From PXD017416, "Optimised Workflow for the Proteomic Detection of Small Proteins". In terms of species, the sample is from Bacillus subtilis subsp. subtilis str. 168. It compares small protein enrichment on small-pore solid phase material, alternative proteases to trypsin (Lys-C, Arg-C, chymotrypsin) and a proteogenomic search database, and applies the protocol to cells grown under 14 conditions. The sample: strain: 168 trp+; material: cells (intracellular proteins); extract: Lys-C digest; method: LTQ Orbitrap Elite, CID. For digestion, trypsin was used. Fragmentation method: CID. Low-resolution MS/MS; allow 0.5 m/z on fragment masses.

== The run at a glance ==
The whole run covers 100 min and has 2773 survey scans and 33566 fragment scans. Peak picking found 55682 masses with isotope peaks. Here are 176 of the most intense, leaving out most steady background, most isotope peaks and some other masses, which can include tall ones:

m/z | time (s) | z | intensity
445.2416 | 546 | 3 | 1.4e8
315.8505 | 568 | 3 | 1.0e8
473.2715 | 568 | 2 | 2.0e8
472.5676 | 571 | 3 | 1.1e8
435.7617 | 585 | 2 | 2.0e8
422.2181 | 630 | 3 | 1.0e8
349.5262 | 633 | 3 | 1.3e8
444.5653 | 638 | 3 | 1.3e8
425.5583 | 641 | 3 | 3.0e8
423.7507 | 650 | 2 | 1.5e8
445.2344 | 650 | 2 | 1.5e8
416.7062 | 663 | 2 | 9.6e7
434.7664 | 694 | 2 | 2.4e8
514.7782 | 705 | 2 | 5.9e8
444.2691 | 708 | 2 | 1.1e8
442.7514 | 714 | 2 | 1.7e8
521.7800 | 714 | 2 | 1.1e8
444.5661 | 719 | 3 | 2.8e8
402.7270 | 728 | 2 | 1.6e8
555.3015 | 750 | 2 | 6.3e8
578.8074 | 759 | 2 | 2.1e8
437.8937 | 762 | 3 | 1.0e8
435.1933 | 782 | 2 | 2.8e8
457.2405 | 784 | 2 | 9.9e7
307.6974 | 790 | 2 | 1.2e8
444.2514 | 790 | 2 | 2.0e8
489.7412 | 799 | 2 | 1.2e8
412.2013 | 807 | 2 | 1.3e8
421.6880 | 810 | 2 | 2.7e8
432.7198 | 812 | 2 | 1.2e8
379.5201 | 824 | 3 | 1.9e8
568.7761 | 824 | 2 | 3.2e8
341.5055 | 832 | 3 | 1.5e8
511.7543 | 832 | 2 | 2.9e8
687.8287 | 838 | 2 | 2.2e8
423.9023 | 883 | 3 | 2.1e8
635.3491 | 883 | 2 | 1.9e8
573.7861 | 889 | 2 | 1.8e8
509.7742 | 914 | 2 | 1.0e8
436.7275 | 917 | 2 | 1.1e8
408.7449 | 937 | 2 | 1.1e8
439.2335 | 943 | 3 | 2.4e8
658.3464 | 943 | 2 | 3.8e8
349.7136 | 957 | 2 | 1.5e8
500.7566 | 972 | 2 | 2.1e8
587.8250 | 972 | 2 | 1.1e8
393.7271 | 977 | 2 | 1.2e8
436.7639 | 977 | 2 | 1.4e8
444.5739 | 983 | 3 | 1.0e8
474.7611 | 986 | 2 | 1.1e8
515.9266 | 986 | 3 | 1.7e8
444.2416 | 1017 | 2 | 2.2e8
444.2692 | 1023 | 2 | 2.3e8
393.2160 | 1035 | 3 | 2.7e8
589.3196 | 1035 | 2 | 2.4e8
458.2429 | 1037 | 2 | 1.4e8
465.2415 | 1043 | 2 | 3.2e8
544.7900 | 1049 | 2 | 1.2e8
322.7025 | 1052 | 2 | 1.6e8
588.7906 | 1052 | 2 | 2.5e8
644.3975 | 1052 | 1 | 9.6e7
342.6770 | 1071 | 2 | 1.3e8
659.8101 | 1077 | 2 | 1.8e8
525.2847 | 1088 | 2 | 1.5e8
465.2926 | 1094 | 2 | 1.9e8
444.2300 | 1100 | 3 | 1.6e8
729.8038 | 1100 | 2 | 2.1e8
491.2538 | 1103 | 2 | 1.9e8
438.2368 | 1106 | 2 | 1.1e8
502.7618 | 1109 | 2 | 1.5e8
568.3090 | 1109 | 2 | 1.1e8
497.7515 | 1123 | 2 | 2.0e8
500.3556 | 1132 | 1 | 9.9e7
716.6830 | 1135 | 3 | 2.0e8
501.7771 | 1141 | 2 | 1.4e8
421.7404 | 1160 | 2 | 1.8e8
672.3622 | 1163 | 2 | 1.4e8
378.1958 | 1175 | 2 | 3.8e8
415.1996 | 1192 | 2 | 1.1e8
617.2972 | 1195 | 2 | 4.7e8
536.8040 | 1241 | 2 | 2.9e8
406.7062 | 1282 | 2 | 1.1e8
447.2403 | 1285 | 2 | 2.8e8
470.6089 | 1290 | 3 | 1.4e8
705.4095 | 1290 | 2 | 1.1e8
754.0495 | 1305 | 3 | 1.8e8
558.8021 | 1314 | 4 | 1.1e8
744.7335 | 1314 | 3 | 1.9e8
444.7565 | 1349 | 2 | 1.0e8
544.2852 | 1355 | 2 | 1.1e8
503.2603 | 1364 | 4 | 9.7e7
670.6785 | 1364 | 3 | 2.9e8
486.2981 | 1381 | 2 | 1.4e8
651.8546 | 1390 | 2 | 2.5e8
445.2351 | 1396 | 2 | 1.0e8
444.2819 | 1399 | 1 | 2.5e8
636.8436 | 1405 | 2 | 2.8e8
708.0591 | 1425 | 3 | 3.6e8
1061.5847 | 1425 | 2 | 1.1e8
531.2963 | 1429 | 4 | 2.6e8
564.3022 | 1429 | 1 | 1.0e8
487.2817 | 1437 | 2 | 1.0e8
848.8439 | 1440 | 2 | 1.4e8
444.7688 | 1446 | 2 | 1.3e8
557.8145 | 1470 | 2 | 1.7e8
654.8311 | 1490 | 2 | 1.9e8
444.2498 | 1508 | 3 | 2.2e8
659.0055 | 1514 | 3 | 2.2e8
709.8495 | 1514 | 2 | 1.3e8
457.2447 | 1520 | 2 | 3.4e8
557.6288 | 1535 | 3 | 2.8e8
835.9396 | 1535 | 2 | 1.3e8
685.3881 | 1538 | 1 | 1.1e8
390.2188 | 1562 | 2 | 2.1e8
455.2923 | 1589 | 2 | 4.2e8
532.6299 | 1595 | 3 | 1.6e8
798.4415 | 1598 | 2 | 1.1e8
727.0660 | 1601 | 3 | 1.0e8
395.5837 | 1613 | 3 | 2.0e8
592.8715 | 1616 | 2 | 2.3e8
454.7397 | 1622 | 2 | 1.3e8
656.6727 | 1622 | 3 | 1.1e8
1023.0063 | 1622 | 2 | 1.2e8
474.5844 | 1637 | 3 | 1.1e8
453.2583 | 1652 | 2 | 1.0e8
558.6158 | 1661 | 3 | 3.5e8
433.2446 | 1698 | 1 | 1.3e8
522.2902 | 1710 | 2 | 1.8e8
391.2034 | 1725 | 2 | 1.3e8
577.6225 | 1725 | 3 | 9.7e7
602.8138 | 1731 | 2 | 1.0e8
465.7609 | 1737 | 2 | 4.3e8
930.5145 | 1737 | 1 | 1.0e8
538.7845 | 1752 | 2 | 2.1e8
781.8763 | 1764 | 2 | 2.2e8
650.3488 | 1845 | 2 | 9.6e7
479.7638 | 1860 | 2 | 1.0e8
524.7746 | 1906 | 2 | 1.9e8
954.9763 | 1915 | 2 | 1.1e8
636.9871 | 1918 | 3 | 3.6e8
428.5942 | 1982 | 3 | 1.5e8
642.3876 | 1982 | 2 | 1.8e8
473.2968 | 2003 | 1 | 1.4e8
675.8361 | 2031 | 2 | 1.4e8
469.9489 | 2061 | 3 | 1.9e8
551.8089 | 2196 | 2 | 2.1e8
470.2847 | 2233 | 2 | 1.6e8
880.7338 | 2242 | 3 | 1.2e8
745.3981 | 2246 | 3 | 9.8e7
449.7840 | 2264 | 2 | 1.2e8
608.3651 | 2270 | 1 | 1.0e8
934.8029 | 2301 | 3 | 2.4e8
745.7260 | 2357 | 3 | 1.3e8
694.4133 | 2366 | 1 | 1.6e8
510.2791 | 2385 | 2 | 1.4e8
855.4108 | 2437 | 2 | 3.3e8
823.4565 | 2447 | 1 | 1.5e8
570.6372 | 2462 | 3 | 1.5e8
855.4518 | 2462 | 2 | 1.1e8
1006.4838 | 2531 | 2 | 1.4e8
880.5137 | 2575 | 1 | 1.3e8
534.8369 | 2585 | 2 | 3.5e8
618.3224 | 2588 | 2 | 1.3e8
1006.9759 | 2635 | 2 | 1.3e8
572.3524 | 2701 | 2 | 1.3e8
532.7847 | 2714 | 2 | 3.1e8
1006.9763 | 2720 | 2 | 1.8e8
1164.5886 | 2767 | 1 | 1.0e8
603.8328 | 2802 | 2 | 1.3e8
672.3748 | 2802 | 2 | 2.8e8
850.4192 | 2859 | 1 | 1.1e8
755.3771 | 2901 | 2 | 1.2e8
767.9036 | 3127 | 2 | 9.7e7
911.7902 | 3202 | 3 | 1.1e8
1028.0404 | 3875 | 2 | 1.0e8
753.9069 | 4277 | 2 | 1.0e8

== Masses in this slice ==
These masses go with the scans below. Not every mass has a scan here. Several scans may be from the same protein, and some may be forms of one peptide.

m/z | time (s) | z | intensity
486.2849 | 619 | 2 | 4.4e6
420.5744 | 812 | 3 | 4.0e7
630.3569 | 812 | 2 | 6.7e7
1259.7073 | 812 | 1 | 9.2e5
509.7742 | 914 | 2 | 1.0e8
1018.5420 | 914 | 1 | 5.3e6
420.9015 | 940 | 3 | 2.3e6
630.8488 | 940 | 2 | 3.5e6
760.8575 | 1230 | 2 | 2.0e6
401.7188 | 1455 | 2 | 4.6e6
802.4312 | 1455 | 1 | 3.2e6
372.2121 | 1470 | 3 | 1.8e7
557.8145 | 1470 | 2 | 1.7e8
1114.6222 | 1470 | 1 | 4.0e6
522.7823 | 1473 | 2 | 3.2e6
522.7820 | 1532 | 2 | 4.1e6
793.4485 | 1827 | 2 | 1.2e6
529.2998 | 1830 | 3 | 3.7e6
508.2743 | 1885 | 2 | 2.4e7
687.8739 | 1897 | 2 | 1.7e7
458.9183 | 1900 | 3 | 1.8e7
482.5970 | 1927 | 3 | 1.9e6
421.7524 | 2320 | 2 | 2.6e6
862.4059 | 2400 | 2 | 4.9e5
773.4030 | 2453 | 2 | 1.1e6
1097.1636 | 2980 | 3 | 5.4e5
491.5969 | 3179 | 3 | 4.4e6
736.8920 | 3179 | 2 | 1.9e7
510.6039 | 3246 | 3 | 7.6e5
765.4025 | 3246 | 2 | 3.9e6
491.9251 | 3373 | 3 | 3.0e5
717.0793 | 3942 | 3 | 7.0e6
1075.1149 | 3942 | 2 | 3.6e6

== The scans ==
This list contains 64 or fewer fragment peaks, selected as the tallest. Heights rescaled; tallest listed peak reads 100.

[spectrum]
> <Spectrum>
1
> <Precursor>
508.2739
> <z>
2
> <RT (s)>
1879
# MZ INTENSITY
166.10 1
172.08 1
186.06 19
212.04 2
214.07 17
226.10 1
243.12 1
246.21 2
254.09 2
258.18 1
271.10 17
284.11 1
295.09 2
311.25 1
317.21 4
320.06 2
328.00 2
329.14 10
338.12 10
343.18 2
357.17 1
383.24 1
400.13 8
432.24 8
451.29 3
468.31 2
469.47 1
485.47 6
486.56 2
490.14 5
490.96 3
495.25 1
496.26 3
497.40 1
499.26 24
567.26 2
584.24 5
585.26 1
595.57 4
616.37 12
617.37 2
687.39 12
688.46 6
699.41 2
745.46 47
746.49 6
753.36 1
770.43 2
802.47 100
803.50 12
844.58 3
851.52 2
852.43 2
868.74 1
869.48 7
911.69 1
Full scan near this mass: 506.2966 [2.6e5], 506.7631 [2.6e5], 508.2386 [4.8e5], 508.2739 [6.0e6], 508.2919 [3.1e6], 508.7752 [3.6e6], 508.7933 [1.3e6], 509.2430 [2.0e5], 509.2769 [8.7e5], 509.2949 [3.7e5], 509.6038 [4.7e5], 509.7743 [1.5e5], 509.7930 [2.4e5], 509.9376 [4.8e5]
Explained peaks: 317.21: y3 +AVK, 432.24: y4 +D, 616.37: y6 +LA, 687.39: y7 +A, 802.47: y8 +D, 451.29: y9++ +V, 214.07: b2 +(cam)-GV, 329.14: b3 +D, 400.13: b4 +A, 584.24: b6 +LA, 869.48: b9 +DAV, 496.26: b5-NH3, 186.06: a2, 499.26: prec-H2O++, 497.40: b5-NH3 M+1, 585.26: b6 M+1, 617.37: y6 M+1, 688.46: y7 M+1, 803.50: y8 M+1
Proposed peptides: {"(cam)-GVDALADAVK": 0.55}

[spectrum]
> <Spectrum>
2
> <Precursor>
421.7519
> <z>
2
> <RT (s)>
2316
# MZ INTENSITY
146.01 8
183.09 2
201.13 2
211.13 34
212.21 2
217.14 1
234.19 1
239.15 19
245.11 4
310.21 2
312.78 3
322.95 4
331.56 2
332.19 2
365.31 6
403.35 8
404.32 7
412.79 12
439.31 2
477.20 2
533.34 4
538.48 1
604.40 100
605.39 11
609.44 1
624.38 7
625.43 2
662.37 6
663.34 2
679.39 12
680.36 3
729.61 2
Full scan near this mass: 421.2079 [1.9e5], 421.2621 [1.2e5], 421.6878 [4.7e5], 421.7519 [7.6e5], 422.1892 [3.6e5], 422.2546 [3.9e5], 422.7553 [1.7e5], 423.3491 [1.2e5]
Explained peaks: no assignments
Proposed peptides: no reliable match

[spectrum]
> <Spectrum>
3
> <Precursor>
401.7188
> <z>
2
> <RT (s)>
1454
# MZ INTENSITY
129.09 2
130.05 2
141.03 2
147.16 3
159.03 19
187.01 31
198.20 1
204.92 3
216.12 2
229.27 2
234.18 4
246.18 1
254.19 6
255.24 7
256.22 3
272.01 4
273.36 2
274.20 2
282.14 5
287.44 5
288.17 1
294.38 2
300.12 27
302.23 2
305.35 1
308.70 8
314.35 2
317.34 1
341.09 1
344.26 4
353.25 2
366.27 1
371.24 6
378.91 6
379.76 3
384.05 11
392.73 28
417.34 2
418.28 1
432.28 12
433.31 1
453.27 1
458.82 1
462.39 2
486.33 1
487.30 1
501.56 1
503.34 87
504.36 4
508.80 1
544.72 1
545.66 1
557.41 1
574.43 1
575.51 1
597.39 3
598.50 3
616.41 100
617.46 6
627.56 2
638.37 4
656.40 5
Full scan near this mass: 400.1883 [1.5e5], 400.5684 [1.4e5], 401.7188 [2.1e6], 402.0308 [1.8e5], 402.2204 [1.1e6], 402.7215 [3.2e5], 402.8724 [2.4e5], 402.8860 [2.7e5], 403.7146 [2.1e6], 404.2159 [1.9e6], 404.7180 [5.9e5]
Explained peaks: 147.16: y1 +K, 432.28: y4 +DAV, 503.34: y5 +A, 616.41: y6 +L, 308.70: y6++, 344.26: y7++ +A, 187.01: b2 +DA, 300.12: b3 +L, 371.24: b4 +A, 656.40: b7 +DAV, 229.27: y2-NH3, 282.14: b3-H2O, 638.37: b7-H2O, 159.03: a2, 392.73: prec-H2O++, 433.31: y4 M+1, 504.36: y5 M+1, 617.46: y6 M+1
Proposed peptides: {"DALADAVK": 0.99}

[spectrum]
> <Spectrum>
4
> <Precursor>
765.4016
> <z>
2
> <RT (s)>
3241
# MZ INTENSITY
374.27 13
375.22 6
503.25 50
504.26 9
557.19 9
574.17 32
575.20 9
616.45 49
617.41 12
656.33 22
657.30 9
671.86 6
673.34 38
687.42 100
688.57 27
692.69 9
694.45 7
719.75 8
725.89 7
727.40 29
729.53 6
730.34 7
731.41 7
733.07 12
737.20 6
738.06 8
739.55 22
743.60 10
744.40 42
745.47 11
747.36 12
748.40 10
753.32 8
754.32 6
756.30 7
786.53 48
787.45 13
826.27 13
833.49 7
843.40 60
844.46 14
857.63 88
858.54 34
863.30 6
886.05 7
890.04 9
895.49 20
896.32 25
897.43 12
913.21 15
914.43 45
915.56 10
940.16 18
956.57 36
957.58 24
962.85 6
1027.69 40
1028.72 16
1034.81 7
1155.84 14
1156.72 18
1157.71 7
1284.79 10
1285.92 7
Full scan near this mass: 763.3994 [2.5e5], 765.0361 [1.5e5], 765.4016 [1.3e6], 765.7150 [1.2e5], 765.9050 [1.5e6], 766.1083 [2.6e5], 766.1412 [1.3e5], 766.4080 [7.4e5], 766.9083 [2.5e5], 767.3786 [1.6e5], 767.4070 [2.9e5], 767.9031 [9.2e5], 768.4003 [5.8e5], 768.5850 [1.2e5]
Explained peaks: 374.27: y3 +NLK, 616.45: y5 +IE, 687.42: y6 +A, 786.53: y7 +V, 857.63: y8 +A, 956.57: y9 +V, 1027.69: y10 +A, 1155.84: y11 +Q, 1284.79: y12 +E, 737.20: y13++ +M(cam), 574.17: b5, 673.34: b6 +V, 744.40: b7 +A, 843.40: b8 +V, 914.43: b9 +A, 1156.72: b11 +IE, 557.19: b5-NH3, 656.33: b6-NH3, 727.40: b7-NH3, 503.25: b4 or y4, 575.20: b5 M+1, 617.41: y5 M+1, 657.30: b6-NH3 M+1, 688.57: y6 M+1, 745.47: b7 M+1, 787.45: y7 M+1, 844.46: b8 M+1, 858.54: y8 M+1, 915.56: b9 M+1, 957.58: y9 M+1, 1028.72: y10 M+1, 1157.71: b11 M+1, 1285.92: y12 M+1
Proposed peptides: {"GM(cam)EQAVAVAIENLK": 0.35, "GME(cam)QAVAVAIENLK": 0.25, "(cam)-GMEQAVAVAIENLK": 0.10}

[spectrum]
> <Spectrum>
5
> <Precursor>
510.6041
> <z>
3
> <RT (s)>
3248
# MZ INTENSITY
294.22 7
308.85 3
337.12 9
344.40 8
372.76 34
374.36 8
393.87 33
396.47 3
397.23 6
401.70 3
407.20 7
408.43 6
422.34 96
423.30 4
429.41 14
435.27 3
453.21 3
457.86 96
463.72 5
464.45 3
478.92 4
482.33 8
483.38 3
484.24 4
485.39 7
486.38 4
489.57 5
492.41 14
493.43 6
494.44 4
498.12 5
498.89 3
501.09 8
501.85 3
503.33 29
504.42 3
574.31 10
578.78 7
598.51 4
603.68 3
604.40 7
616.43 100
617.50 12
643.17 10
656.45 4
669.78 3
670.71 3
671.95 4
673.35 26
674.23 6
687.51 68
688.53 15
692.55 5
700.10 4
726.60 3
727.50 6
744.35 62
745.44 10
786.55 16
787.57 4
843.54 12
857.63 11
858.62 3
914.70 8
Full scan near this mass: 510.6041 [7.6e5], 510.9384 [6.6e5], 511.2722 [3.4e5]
Explained peaks: 374.36: y3 +NLK, 616.43: y5 +IE, 687.51: y6 +A, 344.40: y6++, 786.55: y7 +V, 393.87: y7++, 857.63: y8 +A, 429.41: y8++, 478.92: y9++ +V, 643.17: y12++ +EQA, 574.31: b5, 673.35: b6 +V, 744.35: b7 +A, 372.76: b7++, 843.54: b8 +V, 422.34: b8++, 457.86: b9++ +A, 503.33: y4 or b4, 617.50: y5 M+1, 674.23: b6 M+1, 688.53: y6 M+1, 745.44: b7 M+1, 787.57: y7 M+1, 858.62: y8 M+1
Proposed peptides: {"(cam)-GMEQAVAVAIENLK": 0.30, "GM(cam)EQAVAVAIENLK": 0.20, "GME(cam)QAVAVAIENLK": 0.15}

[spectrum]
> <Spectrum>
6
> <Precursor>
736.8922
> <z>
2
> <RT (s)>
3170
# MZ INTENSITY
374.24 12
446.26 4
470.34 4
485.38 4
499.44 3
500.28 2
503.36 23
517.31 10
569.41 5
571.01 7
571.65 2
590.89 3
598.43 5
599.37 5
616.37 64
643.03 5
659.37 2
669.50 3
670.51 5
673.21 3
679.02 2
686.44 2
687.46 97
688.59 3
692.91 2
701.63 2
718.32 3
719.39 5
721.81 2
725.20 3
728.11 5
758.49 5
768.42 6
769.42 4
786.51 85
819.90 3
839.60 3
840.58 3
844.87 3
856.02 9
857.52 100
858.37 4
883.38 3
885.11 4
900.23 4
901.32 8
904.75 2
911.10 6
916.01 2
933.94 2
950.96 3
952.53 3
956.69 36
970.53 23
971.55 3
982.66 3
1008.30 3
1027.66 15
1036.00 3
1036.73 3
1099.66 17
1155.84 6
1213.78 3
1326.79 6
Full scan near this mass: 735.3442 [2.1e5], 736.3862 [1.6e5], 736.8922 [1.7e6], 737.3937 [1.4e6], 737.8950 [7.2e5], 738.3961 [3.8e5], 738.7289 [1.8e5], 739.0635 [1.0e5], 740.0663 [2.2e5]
Explained peaks: 374.24: y3 +NLK, 503.36: y4 +E, 687.46: y6 +AI, 786.51: y7 +V, 956.69: y9 +VA, 1027.66: y10 +A, 1155.84: y11 +Q, 643.03: y12++ +E, 446.26: b4, 517.31: b5 +A, 970.53: b10, 1099.66: b11 +E, 1213.78: b12 +N, 1326.79: b13 +L, 485.38: y4-H2O, 599.37: b6-NH3, 768.42: b8-H2O, 952.53: b10-H2O, 659.37: a7, 758.49: a8, 616.37: b6 or y5, 857.52: y8 or b9, 688.59: y6 M+1, 971.55: b10 M+1
Proposed peptides: {"GMEQAVAVAIENLK": 0.99}

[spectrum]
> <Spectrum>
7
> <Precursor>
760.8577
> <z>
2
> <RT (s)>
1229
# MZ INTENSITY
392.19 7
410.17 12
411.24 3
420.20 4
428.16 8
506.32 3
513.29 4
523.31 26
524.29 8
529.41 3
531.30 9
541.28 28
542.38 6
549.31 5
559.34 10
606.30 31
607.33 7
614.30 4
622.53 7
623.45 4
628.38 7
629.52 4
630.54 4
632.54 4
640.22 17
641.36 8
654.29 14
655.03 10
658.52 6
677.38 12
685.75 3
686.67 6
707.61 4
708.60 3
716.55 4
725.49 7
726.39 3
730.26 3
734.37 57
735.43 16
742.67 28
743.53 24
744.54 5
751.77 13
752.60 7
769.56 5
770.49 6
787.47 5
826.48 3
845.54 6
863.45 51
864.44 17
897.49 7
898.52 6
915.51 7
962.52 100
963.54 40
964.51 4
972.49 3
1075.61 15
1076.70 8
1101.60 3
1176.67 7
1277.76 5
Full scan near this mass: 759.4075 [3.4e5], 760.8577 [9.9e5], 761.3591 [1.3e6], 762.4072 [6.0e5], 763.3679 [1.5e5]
Explained peaks: 420.20: y3 +TD(cam)K, 549.31: y4 +E, 606.30: y5 +G, 677.38: y6 +A, 734.37: y7 +G, 863.45: y8 +E, 962.52: y9 +V, 1075.61: y10 +I, 1176.67: y11 +T, 1277.76: y12 +T, 559.34: b5, 658.52: b6 +V, 787.47: b7 +E, 915.51: b9 +GA, 972.49: b10 +G, 1101.60: b11 +E, 428.16: b4-H2O, 541.28: b5-H2O, 770.49: b7-NH3, 826.48: b8-H2O, 897.49: b9-H2O, 531.30: a5 or y4-H2O, 751.77: prec-H2O++, 607.33: y5 M+1, 735.43: y7 M+1, 864.44: y8 M+1, 963.54: y9 M+1, 1076.70: y10 M+1
Proposed peptides: {"ENTTIVEGAGETD(cam)K": 0.65}

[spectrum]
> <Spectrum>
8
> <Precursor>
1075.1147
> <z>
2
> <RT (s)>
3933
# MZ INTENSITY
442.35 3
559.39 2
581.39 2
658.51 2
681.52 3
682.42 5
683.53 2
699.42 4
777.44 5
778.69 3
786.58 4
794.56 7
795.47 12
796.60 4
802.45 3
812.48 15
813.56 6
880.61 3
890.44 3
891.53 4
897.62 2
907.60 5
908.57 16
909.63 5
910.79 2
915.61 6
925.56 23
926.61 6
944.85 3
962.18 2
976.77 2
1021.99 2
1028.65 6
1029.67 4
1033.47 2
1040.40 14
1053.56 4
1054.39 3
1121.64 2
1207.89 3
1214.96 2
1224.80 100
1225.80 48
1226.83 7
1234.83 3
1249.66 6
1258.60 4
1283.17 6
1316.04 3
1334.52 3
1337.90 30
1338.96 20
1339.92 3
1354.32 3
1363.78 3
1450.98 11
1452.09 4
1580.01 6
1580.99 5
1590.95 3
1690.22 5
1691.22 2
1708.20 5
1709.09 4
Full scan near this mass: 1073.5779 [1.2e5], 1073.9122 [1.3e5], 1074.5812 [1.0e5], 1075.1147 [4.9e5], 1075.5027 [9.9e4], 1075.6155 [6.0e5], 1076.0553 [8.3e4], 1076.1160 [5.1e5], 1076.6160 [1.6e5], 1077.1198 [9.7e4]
Explained peaks: 559.39: y5, 658.51: y6 +V, 786.58: y7 +Q, 915.61: y8 +E, 1028.65: y9 +L, 1224.80: y11 +PV, 1337.90: y12 +L, 1450.98: y13 +I, 1580.01: y14 +E, 1708.20: y15 +Q, 699.42: b6, 812.48: b7 +I, 925.56: b8 +L, 1121.64: b10 +PV, 1234.83: b11 +L, 1363.78: b12 +E, 1590.95: b14 +QV, 681.52: b6-H2O, 682.42: b6-NH3, 794.56: b7-H2O, 795.47: b7-NH3, 907.60: b8-H2O, 908.57: b8-NH3, 683.53: b6-NH3 M+1, 796.60: b7-NH3 M+1, 813.56: b7 M+1, 909.63: b8-NH3 M+1, 926.61: b8 M+1, 1029.67: y9 M+1, 1225.80: y11 M+1, 1338.96: y12 M+1, 1452.09: y13 M+1, 1580.99: y14 M+1, 1709.09: y15 M+1
Proposed peptides: {"ITNIQEILPVLEQVVQQGK": 0.99}

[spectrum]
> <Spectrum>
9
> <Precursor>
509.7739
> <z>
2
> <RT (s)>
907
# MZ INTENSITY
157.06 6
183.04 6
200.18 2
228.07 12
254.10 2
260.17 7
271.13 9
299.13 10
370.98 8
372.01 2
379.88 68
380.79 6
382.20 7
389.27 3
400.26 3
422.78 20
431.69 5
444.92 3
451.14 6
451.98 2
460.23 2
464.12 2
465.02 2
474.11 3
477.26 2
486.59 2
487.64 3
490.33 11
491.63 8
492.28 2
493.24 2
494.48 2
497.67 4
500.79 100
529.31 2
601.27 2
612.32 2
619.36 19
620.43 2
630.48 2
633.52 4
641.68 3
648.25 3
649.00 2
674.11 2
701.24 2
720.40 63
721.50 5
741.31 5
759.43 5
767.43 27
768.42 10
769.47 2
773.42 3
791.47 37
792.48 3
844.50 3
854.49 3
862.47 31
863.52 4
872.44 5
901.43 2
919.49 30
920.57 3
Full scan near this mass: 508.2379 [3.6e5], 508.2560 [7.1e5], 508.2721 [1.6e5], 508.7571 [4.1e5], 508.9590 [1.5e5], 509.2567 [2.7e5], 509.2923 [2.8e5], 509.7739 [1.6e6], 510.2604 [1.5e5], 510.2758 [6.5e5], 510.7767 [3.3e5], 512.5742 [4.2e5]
Explained peaks: 260.17: y2 +LK, 389.27: y3 +E, 490.33: y4 +T, 619.36: y5 +E, 720.40: y6 +T, 791.47: y7 +A, 862.47: y8 +A, 919.49: y9 +G, 460.23: y9++, 157.06: b2 +VG, 228.07: b3 +A, 299.13: b4 +A, 400.26: b5 +T, 529.31: b6 +E, 759.43: b8 +TE, 872.44: b9 +L, 601.27: y5-H2O, 773.42: y7-H2O, 422.78: y8-H2O++, 901.43: y9-H2O, 382.20: b5-H2O, 612.32: b7-H2O, 741.31: b8-H2O, 854.49: b9-H2O, 200.18: a3, 271.13: a4, 500.79: prec-H2O++, 620.43: y5 M+1, 721.50: y6 M+1, 792.48: y7 M+1, 863.52: y8 M+1, 920.57: y9 M+1
Proposed peptides: {"VGAATETELK": 0.99}

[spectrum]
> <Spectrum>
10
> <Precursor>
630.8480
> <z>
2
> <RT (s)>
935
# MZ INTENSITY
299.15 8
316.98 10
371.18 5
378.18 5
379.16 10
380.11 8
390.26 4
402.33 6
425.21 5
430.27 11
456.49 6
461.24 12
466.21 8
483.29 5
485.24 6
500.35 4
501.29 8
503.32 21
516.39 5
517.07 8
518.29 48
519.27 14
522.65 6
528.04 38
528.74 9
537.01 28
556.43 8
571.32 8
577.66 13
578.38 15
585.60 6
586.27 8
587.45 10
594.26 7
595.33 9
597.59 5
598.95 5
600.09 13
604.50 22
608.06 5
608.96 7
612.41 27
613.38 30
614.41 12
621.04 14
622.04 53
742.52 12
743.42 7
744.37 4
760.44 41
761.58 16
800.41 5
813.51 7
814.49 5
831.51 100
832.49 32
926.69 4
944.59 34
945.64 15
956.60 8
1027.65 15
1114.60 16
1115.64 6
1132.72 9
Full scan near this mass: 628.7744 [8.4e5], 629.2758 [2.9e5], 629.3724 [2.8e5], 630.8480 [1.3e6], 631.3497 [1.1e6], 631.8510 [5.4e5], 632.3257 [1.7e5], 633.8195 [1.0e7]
Explained peaks: 461.24: y4, 518.29: y5 +G, 760.44: y7 +Q(deam)L, 831.51: y8 +A, 944.59: y9 +I, 537.01: y10++ +Q, 587.45: y11++ +T, 430.27: b4, 800.41: b8, 956.60: b9 +R, 1027.65: b10 +A, 1114.60: b11 +S, 500.35: y5-H2O, 813.51: y8-H2O, 926.69: y9-H2O, 528.04: y10-H2O++, 299.15: b3-H2O, 483.29: b5-H2O, 612.41: b6-H2O, 402.33: a4, 613.38: y6-H2O or b6-NH3, 622.04: prec-H2O++, 519.27: y5 M+1, 761.58: y7 M+1, 832.49: y8 M+1, 945.64: y9 M+1, 1115.64: b11 M+1
Proposed peptides: {"STQIAQ(deam)LGRASK": 0.98}

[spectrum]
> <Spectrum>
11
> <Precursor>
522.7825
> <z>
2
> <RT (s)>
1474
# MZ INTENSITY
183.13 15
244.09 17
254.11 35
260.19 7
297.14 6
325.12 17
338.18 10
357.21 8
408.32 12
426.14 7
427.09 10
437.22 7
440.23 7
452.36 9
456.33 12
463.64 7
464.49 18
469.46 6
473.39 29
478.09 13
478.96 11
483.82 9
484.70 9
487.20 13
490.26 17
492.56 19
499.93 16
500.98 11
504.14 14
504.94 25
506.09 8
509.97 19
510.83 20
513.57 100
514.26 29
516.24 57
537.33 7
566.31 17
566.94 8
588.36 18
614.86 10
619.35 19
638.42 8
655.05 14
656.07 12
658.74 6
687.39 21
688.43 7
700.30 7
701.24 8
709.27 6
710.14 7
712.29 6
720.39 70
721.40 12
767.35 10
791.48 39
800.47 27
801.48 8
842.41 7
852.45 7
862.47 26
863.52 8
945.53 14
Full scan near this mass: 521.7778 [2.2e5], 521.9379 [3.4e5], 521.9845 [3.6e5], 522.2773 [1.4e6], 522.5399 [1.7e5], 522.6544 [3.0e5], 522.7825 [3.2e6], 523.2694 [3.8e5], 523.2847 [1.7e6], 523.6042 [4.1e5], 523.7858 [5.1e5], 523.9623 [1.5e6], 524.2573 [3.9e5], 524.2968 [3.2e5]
Compared with scan 9, this peptide measures about 26.02 Da heavier. Shared peaks include scan 9's y2, y4, y5, y6, y7 and y8. Shifted by that mass: that scan's b2 to 183.13, b3 to 254.11, b4 to 325.12, b5 to 426.14.
Explained peaks: 260.19: y2 +LK, 490.26: y4 +TE, 619.35: y5 +E, 720.39: y6 +T, 791.48: y7 +A, 862.47: y8 +A, 183.13: b2 +(+26)-VG, 254.11: b3 +A, 325.12: b4 +A, 426.14: b5 +T, 408.32: b5-H2O, 537.33: b6-H2O, 638.42: b7-H2O, 767.35: b8-H2O, 297.14: a4, 513.57: prec-H2O++, 721.40: y6 M+1, 863.52: y8 M+1
Proposed peptides: {"(+26)-VGAATETELK": 0.60}

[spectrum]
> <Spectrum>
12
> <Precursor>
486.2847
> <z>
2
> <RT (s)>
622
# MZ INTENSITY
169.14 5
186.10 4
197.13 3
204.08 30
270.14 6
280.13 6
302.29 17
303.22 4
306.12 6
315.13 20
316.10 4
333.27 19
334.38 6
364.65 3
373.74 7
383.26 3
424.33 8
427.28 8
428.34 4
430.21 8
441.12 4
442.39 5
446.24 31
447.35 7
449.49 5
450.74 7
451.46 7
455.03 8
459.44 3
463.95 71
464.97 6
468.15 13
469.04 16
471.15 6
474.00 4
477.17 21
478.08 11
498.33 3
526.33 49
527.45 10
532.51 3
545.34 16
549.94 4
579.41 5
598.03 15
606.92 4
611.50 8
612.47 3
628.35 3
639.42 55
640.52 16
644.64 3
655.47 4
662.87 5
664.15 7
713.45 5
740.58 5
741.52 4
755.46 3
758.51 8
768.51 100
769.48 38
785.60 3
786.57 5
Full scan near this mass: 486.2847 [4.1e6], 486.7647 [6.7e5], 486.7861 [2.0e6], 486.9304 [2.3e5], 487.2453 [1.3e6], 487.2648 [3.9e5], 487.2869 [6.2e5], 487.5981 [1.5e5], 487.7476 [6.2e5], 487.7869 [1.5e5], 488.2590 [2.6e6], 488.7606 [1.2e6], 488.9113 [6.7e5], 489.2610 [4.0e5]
Explained peaks: no assignments
Proposed peptides: none found

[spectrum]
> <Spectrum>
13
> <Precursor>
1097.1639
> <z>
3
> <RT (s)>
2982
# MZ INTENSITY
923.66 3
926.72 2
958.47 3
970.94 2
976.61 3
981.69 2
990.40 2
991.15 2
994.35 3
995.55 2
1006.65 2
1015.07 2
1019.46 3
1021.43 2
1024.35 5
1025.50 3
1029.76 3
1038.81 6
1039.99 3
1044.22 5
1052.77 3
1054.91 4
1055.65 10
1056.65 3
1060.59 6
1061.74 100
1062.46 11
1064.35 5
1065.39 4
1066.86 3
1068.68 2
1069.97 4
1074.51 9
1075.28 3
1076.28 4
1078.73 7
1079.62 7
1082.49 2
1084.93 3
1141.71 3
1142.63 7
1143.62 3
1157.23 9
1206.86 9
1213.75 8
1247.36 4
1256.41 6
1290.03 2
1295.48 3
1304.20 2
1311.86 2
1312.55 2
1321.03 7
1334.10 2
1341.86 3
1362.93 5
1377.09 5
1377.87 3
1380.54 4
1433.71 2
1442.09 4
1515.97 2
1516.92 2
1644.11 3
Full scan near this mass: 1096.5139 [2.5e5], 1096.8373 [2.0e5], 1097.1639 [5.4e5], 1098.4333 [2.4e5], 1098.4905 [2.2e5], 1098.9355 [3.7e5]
Explained peaks: 1055.65: y9, 1142.63: y10 +S, 1213.75: y11 +A, 1206.86: y21++, 976.61: b9, 1074.51: b19++, 1056.65: y9 M+1, 1143.62: y10 M+1
Proposed peptides: {"GFTTELEVVEGM(ox)Q(deam)FDRGYASPYMVTDSDK": 0.45, "GFTTELEVVEGM(ox)QFDRGYASPYMVTDSDK as its M+1 isotope": 0.40}

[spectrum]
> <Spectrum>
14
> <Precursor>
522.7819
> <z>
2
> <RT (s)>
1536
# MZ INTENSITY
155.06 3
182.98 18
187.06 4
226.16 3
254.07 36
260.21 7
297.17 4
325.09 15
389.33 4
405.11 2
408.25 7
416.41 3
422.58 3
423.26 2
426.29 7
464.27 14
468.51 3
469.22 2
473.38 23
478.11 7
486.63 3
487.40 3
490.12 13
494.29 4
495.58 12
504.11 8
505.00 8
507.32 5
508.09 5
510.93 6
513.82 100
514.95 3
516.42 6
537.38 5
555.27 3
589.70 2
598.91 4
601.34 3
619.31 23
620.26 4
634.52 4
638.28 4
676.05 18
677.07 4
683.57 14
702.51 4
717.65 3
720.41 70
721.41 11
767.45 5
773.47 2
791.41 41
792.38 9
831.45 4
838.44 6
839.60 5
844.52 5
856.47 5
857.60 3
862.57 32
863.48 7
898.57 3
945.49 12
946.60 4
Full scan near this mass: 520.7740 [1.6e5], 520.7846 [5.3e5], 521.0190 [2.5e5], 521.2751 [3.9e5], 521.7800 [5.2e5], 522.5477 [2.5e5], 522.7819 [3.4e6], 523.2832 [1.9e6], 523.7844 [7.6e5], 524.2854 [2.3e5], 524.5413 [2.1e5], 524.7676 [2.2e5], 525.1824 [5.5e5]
Against scan 9, the neutral mass is about 26.02 Da heavier. Shared peaks include scan 9's y2, y3, y4, y5, y6, y7 and y8. Shifted by that mass: scan 9's b2 to 182.98, b3 to 254.07, b4 to 325.09, b5 to 426.29, b6 to 555.27.
Explained peaks: 260.21: y2 +LK, 389.33: y3 +E, 490.12: y4 +T, 619.31: y5 +E, 720.41: y6 +T, 791.41: y7 +A, 862.57: y8 +A, 182.98: b2 +(+26)-VG, 254.07: b3 +A, 325.09: b4 +A, 426.29: b5 +T, 555.27: b6 +E, 898.57: b9 +TEL, 473.38: y4-NH3, 601.34: y5-H2O, 773.47: y7-H2O, 844.52: y8-H2O, 408.25: b5-H2O, 537.38: b6-H2O, 638.28: b7-H2O, 767.45: b8-H2O, 155.06: a2, 226.16: a3, 297.17: a4, 513.82: prec-H2O++, 620.26: y5 M+1, 721.41: y6 M+1, 792.38: y7 M+1, 863.48: y8 M+1
Proposed peptides: {"(+26)-VGAATETELK": 0.60}

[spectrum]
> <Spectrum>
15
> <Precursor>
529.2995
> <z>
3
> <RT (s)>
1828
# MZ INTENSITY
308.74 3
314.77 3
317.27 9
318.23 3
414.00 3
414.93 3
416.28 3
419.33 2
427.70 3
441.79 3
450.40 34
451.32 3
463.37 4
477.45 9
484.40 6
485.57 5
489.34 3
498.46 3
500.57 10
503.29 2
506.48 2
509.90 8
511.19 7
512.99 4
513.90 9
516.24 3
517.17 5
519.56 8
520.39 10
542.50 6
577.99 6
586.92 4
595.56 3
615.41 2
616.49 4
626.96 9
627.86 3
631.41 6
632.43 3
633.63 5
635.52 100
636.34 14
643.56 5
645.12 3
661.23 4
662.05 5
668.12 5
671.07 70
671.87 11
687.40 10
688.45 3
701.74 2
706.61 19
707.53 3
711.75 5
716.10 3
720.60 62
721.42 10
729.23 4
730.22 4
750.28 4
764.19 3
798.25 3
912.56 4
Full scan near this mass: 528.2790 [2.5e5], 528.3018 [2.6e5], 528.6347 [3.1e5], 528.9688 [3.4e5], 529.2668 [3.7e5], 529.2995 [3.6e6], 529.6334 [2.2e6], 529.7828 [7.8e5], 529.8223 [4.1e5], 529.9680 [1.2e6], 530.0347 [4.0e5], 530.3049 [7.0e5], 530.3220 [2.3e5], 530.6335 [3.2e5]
Explained peaks: 317.27: y3 +AVK, 503.29: y5 +AD, 616.49: y6 +L, 687.40: y7 +A, 450.40: b8++, 635.52: b12++, 671.07: b13++ +A, 720.60: b14++ +V, 706.61: y14-H2O++, 688.45: y7 M+1
Proposed peptides: {"RAMLRGVDALADAVK": 0.99}

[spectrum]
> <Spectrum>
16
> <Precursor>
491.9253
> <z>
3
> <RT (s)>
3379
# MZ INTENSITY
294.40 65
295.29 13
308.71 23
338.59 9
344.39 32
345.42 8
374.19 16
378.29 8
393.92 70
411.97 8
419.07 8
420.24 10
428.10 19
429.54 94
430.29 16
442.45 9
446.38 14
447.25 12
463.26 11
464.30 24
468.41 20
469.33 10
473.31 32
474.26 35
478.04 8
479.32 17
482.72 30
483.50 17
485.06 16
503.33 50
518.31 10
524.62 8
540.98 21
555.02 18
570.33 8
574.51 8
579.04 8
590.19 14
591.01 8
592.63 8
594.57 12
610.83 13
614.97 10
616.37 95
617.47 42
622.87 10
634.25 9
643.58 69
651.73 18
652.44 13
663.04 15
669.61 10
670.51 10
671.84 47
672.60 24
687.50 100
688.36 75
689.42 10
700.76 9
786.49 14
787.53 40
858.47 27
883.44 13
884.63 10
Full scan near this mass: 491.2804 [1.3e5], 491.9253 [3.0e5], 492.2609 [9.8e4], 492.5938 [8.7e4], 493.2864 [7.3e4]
Relative to scan 6, the neutral mass is about 0.98 Da heavier. The peaks in common include that scan's y3, y4, y6 and y7.
Explained peaks: 374.19: y3 +NLK, 503.33: y4 +E, 616.37: y5 +I, 687.50: y6 +A, 786.49: y7 +V, 393.92: y7++, 429.54: y8++ +A, 579.04: y11++ +Q(deam)AV, 643.58: y12++ +E, 518.31: b5, 787.53: b8 +VAV, 858.47: b9 +A, 344.39: y6++ or b7++, 617.47: y5 M+1
Proposed peptides: {"GMEQ(deam)AVAVAIENLK": 0.90}

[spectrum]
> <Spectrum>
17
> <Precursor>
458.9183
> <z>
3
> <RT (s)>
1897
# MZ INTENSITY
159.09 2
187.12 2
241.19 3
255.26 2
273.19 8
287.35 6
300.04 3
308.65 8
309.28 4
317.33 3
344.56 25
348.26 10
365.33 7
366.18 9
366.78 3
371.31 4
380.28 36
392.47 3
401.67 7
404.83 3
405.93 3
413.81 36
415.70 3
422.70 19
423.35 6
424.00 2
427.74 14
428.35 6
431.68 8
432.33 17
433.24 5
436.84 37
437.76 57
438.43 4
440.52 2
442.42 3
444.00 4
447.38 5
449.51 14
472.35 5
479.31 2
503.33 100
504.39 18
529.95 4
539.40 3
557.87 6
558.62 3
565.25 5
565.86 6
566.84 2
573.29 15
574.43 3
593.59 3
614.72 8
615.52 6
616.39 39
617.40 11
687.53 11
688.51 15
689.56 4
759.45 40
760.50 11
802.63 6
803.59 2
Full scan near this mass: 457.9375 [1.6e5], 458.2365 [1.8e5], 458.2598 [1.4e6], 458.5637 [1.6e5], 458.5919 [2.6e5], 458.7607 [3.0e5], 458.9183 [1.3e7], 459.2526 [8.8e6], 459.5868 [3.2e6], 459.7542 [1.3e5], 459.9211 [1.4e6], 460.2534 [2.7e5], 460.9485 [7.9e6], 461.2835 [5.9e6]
Against scan 15, the neutral mass is about 211.14 Da lighter. Shared peaks include scan 15's y3, y5, y6 and y7. Moved by the same mass, divided by the ion's charge: that scan's b12++ to 529.95 (b10++ here).
Explained peaks: 317.33: y3 +AVK, 432.33: y4 +D, 503.33: y5 +A, 616.39: y6 +L, 687.53: y7 +A, 802.63: y8 +D, 557.87: y11++ +RGV, 573.29: b5, 688.51: b6 +D, 759.45: b7 +A, 380.28: b7++, 436.84: b8++ +L, 472.35: b9++ +A, 529.95: b10++ +D, 427.74: b8-H2O++, 344.56: y7++ or b6++, 433.24: y4 M+1, 504.39: y5 M+1, 574.43: b5 M+1, 617.40: y6 M+1, 689.56: b6 M+1, 760.50: b7 M+1, 803.59: y8 M+1
Proposed peptides: {"M(ox)LRGVDALADAVK": 0.99}

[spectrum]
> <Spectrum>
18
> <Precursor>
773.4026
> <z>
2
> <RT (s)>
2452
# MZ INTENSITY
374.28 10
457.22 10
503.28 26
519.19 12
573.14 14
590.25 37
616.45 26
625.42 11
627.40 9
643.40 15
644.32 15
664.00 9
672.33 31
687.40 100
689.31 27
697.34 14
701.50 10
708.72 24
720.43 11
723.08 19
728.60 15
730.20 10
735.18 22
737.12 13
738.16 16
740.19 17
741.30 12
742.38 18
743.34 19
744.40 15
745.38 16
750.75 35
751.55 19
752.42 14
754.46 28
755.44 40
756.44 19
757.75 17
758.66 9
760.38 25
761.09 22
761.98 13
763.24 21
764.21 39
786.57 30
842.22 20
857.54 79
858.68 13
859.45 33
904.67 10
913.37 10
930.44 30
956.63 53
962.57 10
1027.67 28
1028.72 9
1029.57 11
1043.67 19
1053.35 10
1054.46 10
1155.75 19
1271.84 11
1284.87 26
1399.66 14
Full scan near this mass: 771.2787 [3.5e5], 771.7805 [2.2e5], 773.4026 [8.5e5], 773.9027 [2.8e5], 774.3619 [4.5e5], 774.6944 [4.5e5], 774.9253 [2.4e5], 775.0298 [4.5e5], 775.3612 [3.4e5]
Explained peaks: 374.28: y3 +NLK, 503.28: y4 +E, 616.45: y5 +I, 687.40: y6 +A, 786.57: y7 +V, 857.54: y8 +A, 956.63: y9 +V, 1027.67: y10 +A, 1155.75: y11 +Q, 1284.87: y12 +E, 519.19: b4, 590.25: b5 +A, 689.31: b6 +V, 760.38: b7 +A, 859.45: b8 +V, 930.44: b9 +A, 1043.67: b10 +I, 1399.66: b13 +ENL, 672.33: b6-NH3, 742.38: b7-H2O, 743.34: b7-NH3, 913.37: b9-NH3, 764.21: prec-H2O++, 858.68: y8 M+1, 1028.72: y10 M+1
Proposed peptides: {"(cam)-GM(ox)EQAVAVAIENLK": 0.40, "GM(ox)E(cam)QAVAVAIENLK": 0.25}

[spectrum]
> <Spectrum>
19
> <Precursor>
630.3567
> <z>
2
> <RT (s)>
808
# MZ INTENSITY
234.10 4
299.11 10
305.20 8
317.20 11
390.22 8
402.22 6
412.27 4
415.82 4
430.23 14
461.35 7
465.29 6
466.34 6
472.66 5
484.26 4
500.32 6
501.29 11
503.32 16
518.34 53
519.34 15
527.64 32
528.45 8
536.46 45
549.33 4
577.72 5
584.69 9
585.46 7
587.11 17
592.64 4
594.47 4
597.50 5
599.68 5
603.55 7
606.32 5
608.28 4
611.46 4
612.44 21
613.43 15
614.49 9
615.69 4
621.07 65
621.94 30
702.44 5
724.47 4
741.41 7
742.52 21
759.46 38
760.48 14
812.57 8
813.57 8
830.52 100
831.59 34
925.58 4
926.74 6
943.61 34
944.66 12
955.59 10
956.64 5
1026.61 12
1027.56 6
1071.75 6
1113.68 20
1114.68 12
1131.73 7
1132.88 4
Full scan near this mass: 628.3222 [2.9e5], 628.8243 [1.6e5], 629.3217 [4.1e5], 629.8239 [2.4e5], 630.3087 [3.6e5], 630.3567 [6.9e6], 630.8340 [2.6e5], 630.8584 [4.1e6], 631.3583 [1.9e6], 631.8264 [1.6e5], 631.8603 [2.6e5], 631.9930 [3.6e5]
Against scan 10, the neutral mass is about 0.98 Da lighter. The peaks in common include that scan's b4, y4, y5 and y11++.
Explained peaks: 234.10: y2 +SK, 305.20: y3 +A, 461.35: y4 +R, 518.34: y5 +G, 759.46: y7 +QL, 830.52: y8 +A, 415.82: y8++, 943.61: y9 +I, 1071.75: y10 +Q, 536.46: y10++, 587.11: y11++ +T, 317.20: b3 +STQ, 430.23: b4 +I, 501.29: b5 +A, 742.52: b7 +QL, 955.59: b9 +GR, 1026.61: b10 +A, 1113.68: b11 +S, 500.32: y5-H2O, 741.41: y7-H2O, 812.57: y8-H2O, 925.58: y9-H2O, 299.11: b3-H2O, 412.27: b4-H2O, 484.26: b5-NH3, 611.46: b6-H2O, 724.47: b7-H2O, 402.22: a4, 621.07: prec-H2O++, 519.34: y5 M+1, 760.48: y7 M+1, 831.59: y8 M+1, 944.66: y9 M+1, 956.64: b9 M+1, 1027.56: b10 M+1, 1114.68: b11 M+1
Proposed peptides: {"STQIAQLGRASK": 0.99}

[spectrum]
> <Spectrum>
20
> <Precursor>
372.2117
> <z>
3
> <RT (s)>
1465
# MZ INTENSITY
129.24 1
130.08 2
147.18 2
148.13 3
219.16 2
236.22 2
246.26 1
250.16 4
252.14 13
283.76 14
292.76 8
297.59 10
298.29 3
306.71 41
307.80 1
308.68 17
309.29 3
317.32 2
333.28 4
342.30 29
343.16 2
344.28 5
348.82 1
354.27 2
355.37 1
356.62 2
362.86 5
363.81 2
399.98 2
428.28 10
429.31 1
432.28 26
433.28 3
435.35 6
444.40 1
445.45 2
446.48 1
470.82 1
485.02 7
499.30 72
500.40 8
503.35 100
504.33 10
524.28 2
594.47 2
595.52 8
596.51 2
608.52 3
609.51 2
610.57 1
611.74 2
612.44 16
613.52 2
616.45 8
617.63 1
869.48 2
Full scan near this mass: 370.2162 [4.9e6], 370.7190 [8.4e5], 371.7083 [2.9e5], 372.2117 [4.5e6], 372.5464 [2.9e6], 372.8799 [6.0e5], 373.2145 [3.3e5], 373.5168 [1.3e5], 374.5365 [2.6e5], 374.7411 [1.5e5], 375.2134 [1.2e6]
Relative to scan 3, the neutral mass is about 312.19 Da heavier. Recurring here: that scan's y4, y5, y6, y6++ and y7++. Shifted by that mass: scan 3's b2 to 499.30 (b5 here), b3 to 612.44 (b6 here).
Explained peaks: 317.32: y3 +AVK, 432.28: y4 +D, 503.35: y5 +A, 252.14: y5++, 616.45: y6 +L, 308.68: y6++, 344.28: y7++ +A, 428.28: b4, 499.30: b5 +A, 250.16: b5++, 612.44: b6 +L, 306.71: b6++, 342.30: b7++ +A, 869.48: b9 +DA, 435.35: b9++, 485.02: b10++ +V, 594.47: b6-H2O, 297.59: b6-H2O++, 333.28: b7-H2O++, 429.31: b4 M+1, 433.28: y4 M+1, 500.40: b5 M+1, 504.33: y5 M+1, 613.52: b6 M+1, 617.63: y6 M+1
Proposed peptides: {"RGVDALADAVK": 0.99}

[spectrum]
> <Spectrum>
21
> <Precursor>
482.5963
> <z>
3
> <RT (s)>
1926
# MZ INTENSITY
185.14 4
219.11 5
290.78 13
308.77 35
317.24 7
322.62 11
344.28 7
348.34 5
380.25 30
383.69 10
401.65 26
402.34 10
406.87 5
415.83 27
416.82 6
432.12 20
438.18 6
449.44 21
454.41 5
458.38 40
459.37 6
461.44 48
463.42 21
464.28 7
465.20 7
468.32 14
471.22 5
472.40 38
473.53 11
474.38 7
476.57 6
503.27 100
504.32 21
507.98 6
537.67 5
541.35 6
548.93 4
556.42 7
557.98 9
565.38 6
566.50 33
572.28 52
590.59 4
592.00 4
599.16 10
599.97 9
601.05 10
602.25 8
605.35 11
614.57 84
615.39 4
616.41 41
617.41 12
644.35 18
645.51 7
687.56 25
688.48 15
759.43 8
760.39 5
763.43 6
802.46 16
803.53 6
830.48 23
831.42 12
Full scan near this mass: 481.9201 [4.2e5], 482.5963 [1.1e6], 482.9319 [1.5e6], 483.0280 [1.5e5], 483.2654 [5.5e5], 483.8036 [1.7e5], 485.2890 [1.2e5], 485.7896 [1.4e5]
Relative to scan 17, the neutral mass is about 71.03 Da heavier. The peaks in common include that scan's y3, y4, y5, y6, y8 and y11++. Shifted by that mass, divided by the ion's charge: scan 17's b5 to 644.35 (b6 here), b6 to 759.43 (b7 here), b7 to 830.48 (b8 here), b7++ to 415.83 (b8++ here), b8++ to 472.40 (b9++ here).
Explained peaks: 317.24: y3 +AVK, 432.12: y4 +D, 503.27: y5 +A, 616.41: y6 +L, 308.77: y6++, 344.28: y7++ +A, 802.46: y8 +D, 401.65: y8++, 557.98: y11++ +RGV, 614.57: y12++ +L, 219.11: b2 +AM(ox), 644.35: b6, 322.62: b6++, 759.43: b7 +D, 380.25: b7++, 830.48: b8 +A, 415.83: b8++, 472.40: b9++ +L, 507.98: b10++ +A, 565.38: b11++ +D, 601.05: b12++ +A, 605.35: y12-H2O++, 463.42: b9-H2O++, 504.32: y5 M+1, 617.41: y6 M+1, 645.51: b6 M+1, 760.39: b7 M+1, 803.53: y8 M+1, 831.42: b8 M+1
Proposed peptides: {"AM(ox)LRGVDALADAVK": 0.99}

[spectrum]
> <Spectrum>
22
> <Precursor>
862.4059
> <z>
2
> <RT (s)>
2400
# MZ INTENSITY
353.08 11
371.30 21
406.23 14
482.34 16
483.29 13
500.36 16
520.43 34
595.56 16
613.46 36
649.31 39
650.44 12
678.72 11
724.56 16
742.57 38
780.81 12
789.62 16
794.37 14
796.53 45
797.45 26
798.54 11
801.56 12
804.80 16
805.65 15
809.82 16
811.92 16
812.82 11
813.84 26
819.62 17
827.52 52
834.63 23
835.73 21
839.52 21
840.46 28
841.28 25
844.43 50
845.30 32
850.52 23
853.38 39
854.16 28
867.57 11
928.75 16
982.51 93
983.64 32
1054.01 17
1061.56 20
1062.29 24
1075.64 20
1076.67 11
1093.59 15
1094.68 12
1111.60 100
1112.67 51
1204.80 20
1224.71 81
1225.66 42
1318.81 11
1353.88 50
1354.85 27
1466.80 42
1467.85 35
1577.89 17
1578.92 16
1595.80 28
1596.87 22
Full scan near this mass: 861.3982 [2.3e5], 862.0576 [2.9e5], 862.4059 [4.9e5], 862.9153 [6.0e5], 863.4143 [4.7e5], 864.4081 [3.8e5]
Explained peaks: 406.23: y4, 520.43: y5 +N, 649.31: y6 +E, 796.53: y7 +F, 867.57: y8 +A, 982.51: y9 +D, 1111.60: y10 +E, 1224.71: y11 +L, 1353.88: y12 +E, 1466.80: y13 +I, 1595.80: y14 +E, 371.30: b3 +KEI, 500.36: b4 +E, 613.46: b5 +L, 742.57: b6 +E, 1075.64: b9 +DAF, 1204.80: b10 +E, 1318.81: b11 +N, 1577.89: b14 +MGA, 850.52: y8-NH3, 1093.59: y10-H2O, 482.34: b4-H2O, 595.56: b5-H2O, 724.56: b6-H2O, 839.52: b7-H2O, 840.46: b7-NH3, 789.62: b14++ or y14-H2O++, 853.38: prec-H2O++, 650.44: y6 M+1, 797.45: y7 M+1, 983.64: y9 M+1, 1076.67: b9 M+1, 1094.68: y10-H2O M+1, 1112.67: y10 M+1, 1225.66: y11 M+1, 1354.85: y12 M+1, 1467.85: y13 M+1, 1578.92: b14 M+1, 1596.87: y14 M+1
Proposed peptides: {"KEIELEDAFENMGAK": 0.90}

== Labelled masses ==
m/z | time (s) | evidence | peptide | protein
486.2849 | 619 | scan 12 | no label | -
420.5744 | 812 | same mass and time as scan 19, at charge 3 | STQIAQLGRASK | groEL
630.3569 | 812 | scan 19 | STQIAQLGRASK | groEL
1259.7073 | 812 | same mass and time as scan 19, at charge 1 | STQIAQLGRASK | groEL
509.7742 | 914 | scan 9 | VGAATETELK | groEL
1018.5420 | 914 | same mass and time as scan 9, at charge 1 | VGAATETELK | groEL
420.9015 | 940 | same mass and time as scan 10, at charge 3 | STQIAQ(deam)LGRASK | groEL
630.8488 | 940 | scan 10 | STQIAQ(deam)LGRASK | groEL
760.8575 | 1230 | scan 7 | ENTTIVEGAGETD(cam)K (uncertain) | groEL, if the peptide is right
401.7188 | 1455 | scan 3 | DALADAVK | groEL
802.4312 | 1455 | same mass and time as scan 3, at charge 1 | DALADAVK | groEL
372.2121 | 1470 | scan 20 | RGVDALADAVK | groEL
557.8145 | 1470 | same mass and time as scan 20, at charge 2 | RGVDALADAVK | groEL
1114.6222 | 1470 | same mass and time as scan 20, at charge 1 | RGVDALADAVK | groEL
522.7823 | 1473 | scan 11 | (+26)-VGAATETELK (uncertain) | groEL, if the peptide is right
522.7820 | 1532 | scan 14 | (+26)-VGAATETELK (uncertain) | groEL, if the peptide is right
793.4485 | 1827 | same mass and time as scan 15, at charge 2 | RAMLRGVDALADAVK | groEL
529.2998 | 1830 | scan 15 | RAMLRGVDALADAVK | groEL
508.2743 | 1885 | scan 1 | (cam)-GVDALADAVK (uncertain) | groEL, if the peptide is right
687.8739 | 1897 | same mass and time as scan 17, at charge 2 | M(ox)LRGVDALADAVK | groEL
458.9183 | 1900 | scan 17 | M(ox)LRGVDALADAVK | groEL
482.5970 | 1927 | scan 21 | AM(ox)LRGVDALADAVK | groEL
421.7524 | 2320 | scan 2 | no label | -
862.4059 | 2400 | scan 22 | KEIELEDAFENMGAK | groEL
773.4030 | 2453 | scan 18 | (cam)-GM(ox)EQAVAVAIENLK (only a guess) | groEL, if the peptide is right
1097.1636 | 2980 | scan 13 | GFTTELEVVEGM(ox)Q(deam)FDRGYASPYMVTDSDK (uncertain) | groEL
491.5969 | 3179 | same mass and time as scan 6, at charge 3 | GMEQAVAVAIENLK | groEL
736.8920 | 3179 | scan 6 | GMEQAVAVAIENLK | groEL
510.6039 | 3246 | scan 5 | (cam)-GMEQAVAVAIENLK (only a guess) | groEL, if the peptide is right
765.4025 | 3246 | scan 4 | GM(cam)EQAVAVAIENLK (only a guess) | groEL, if the peptide is right
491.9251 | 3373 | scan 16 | GMEQ(deam)AVAVAIENLK | groEL
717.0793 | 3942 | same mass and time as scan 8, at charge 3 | ITNIQEILPVLEQVVQQGK | groEL
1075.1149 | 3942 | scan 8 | ITNIQEILPVLEQVVQQGK | groEL

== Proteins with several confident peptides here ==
- Scans 3, 6, 8, 9, 10, 13, 15, 16, 17, 19, 20, 21 and 22: 11 peptides of Chaperonin GroEL (groEL, P28598). These scans cover residues 13-27, 57-71, 118-131, 180-208, 225-243, 309-320 and 379-388 of its 544 residues. Scans 1, 4, 5, 7, 11, 14 and 18 may belong here too.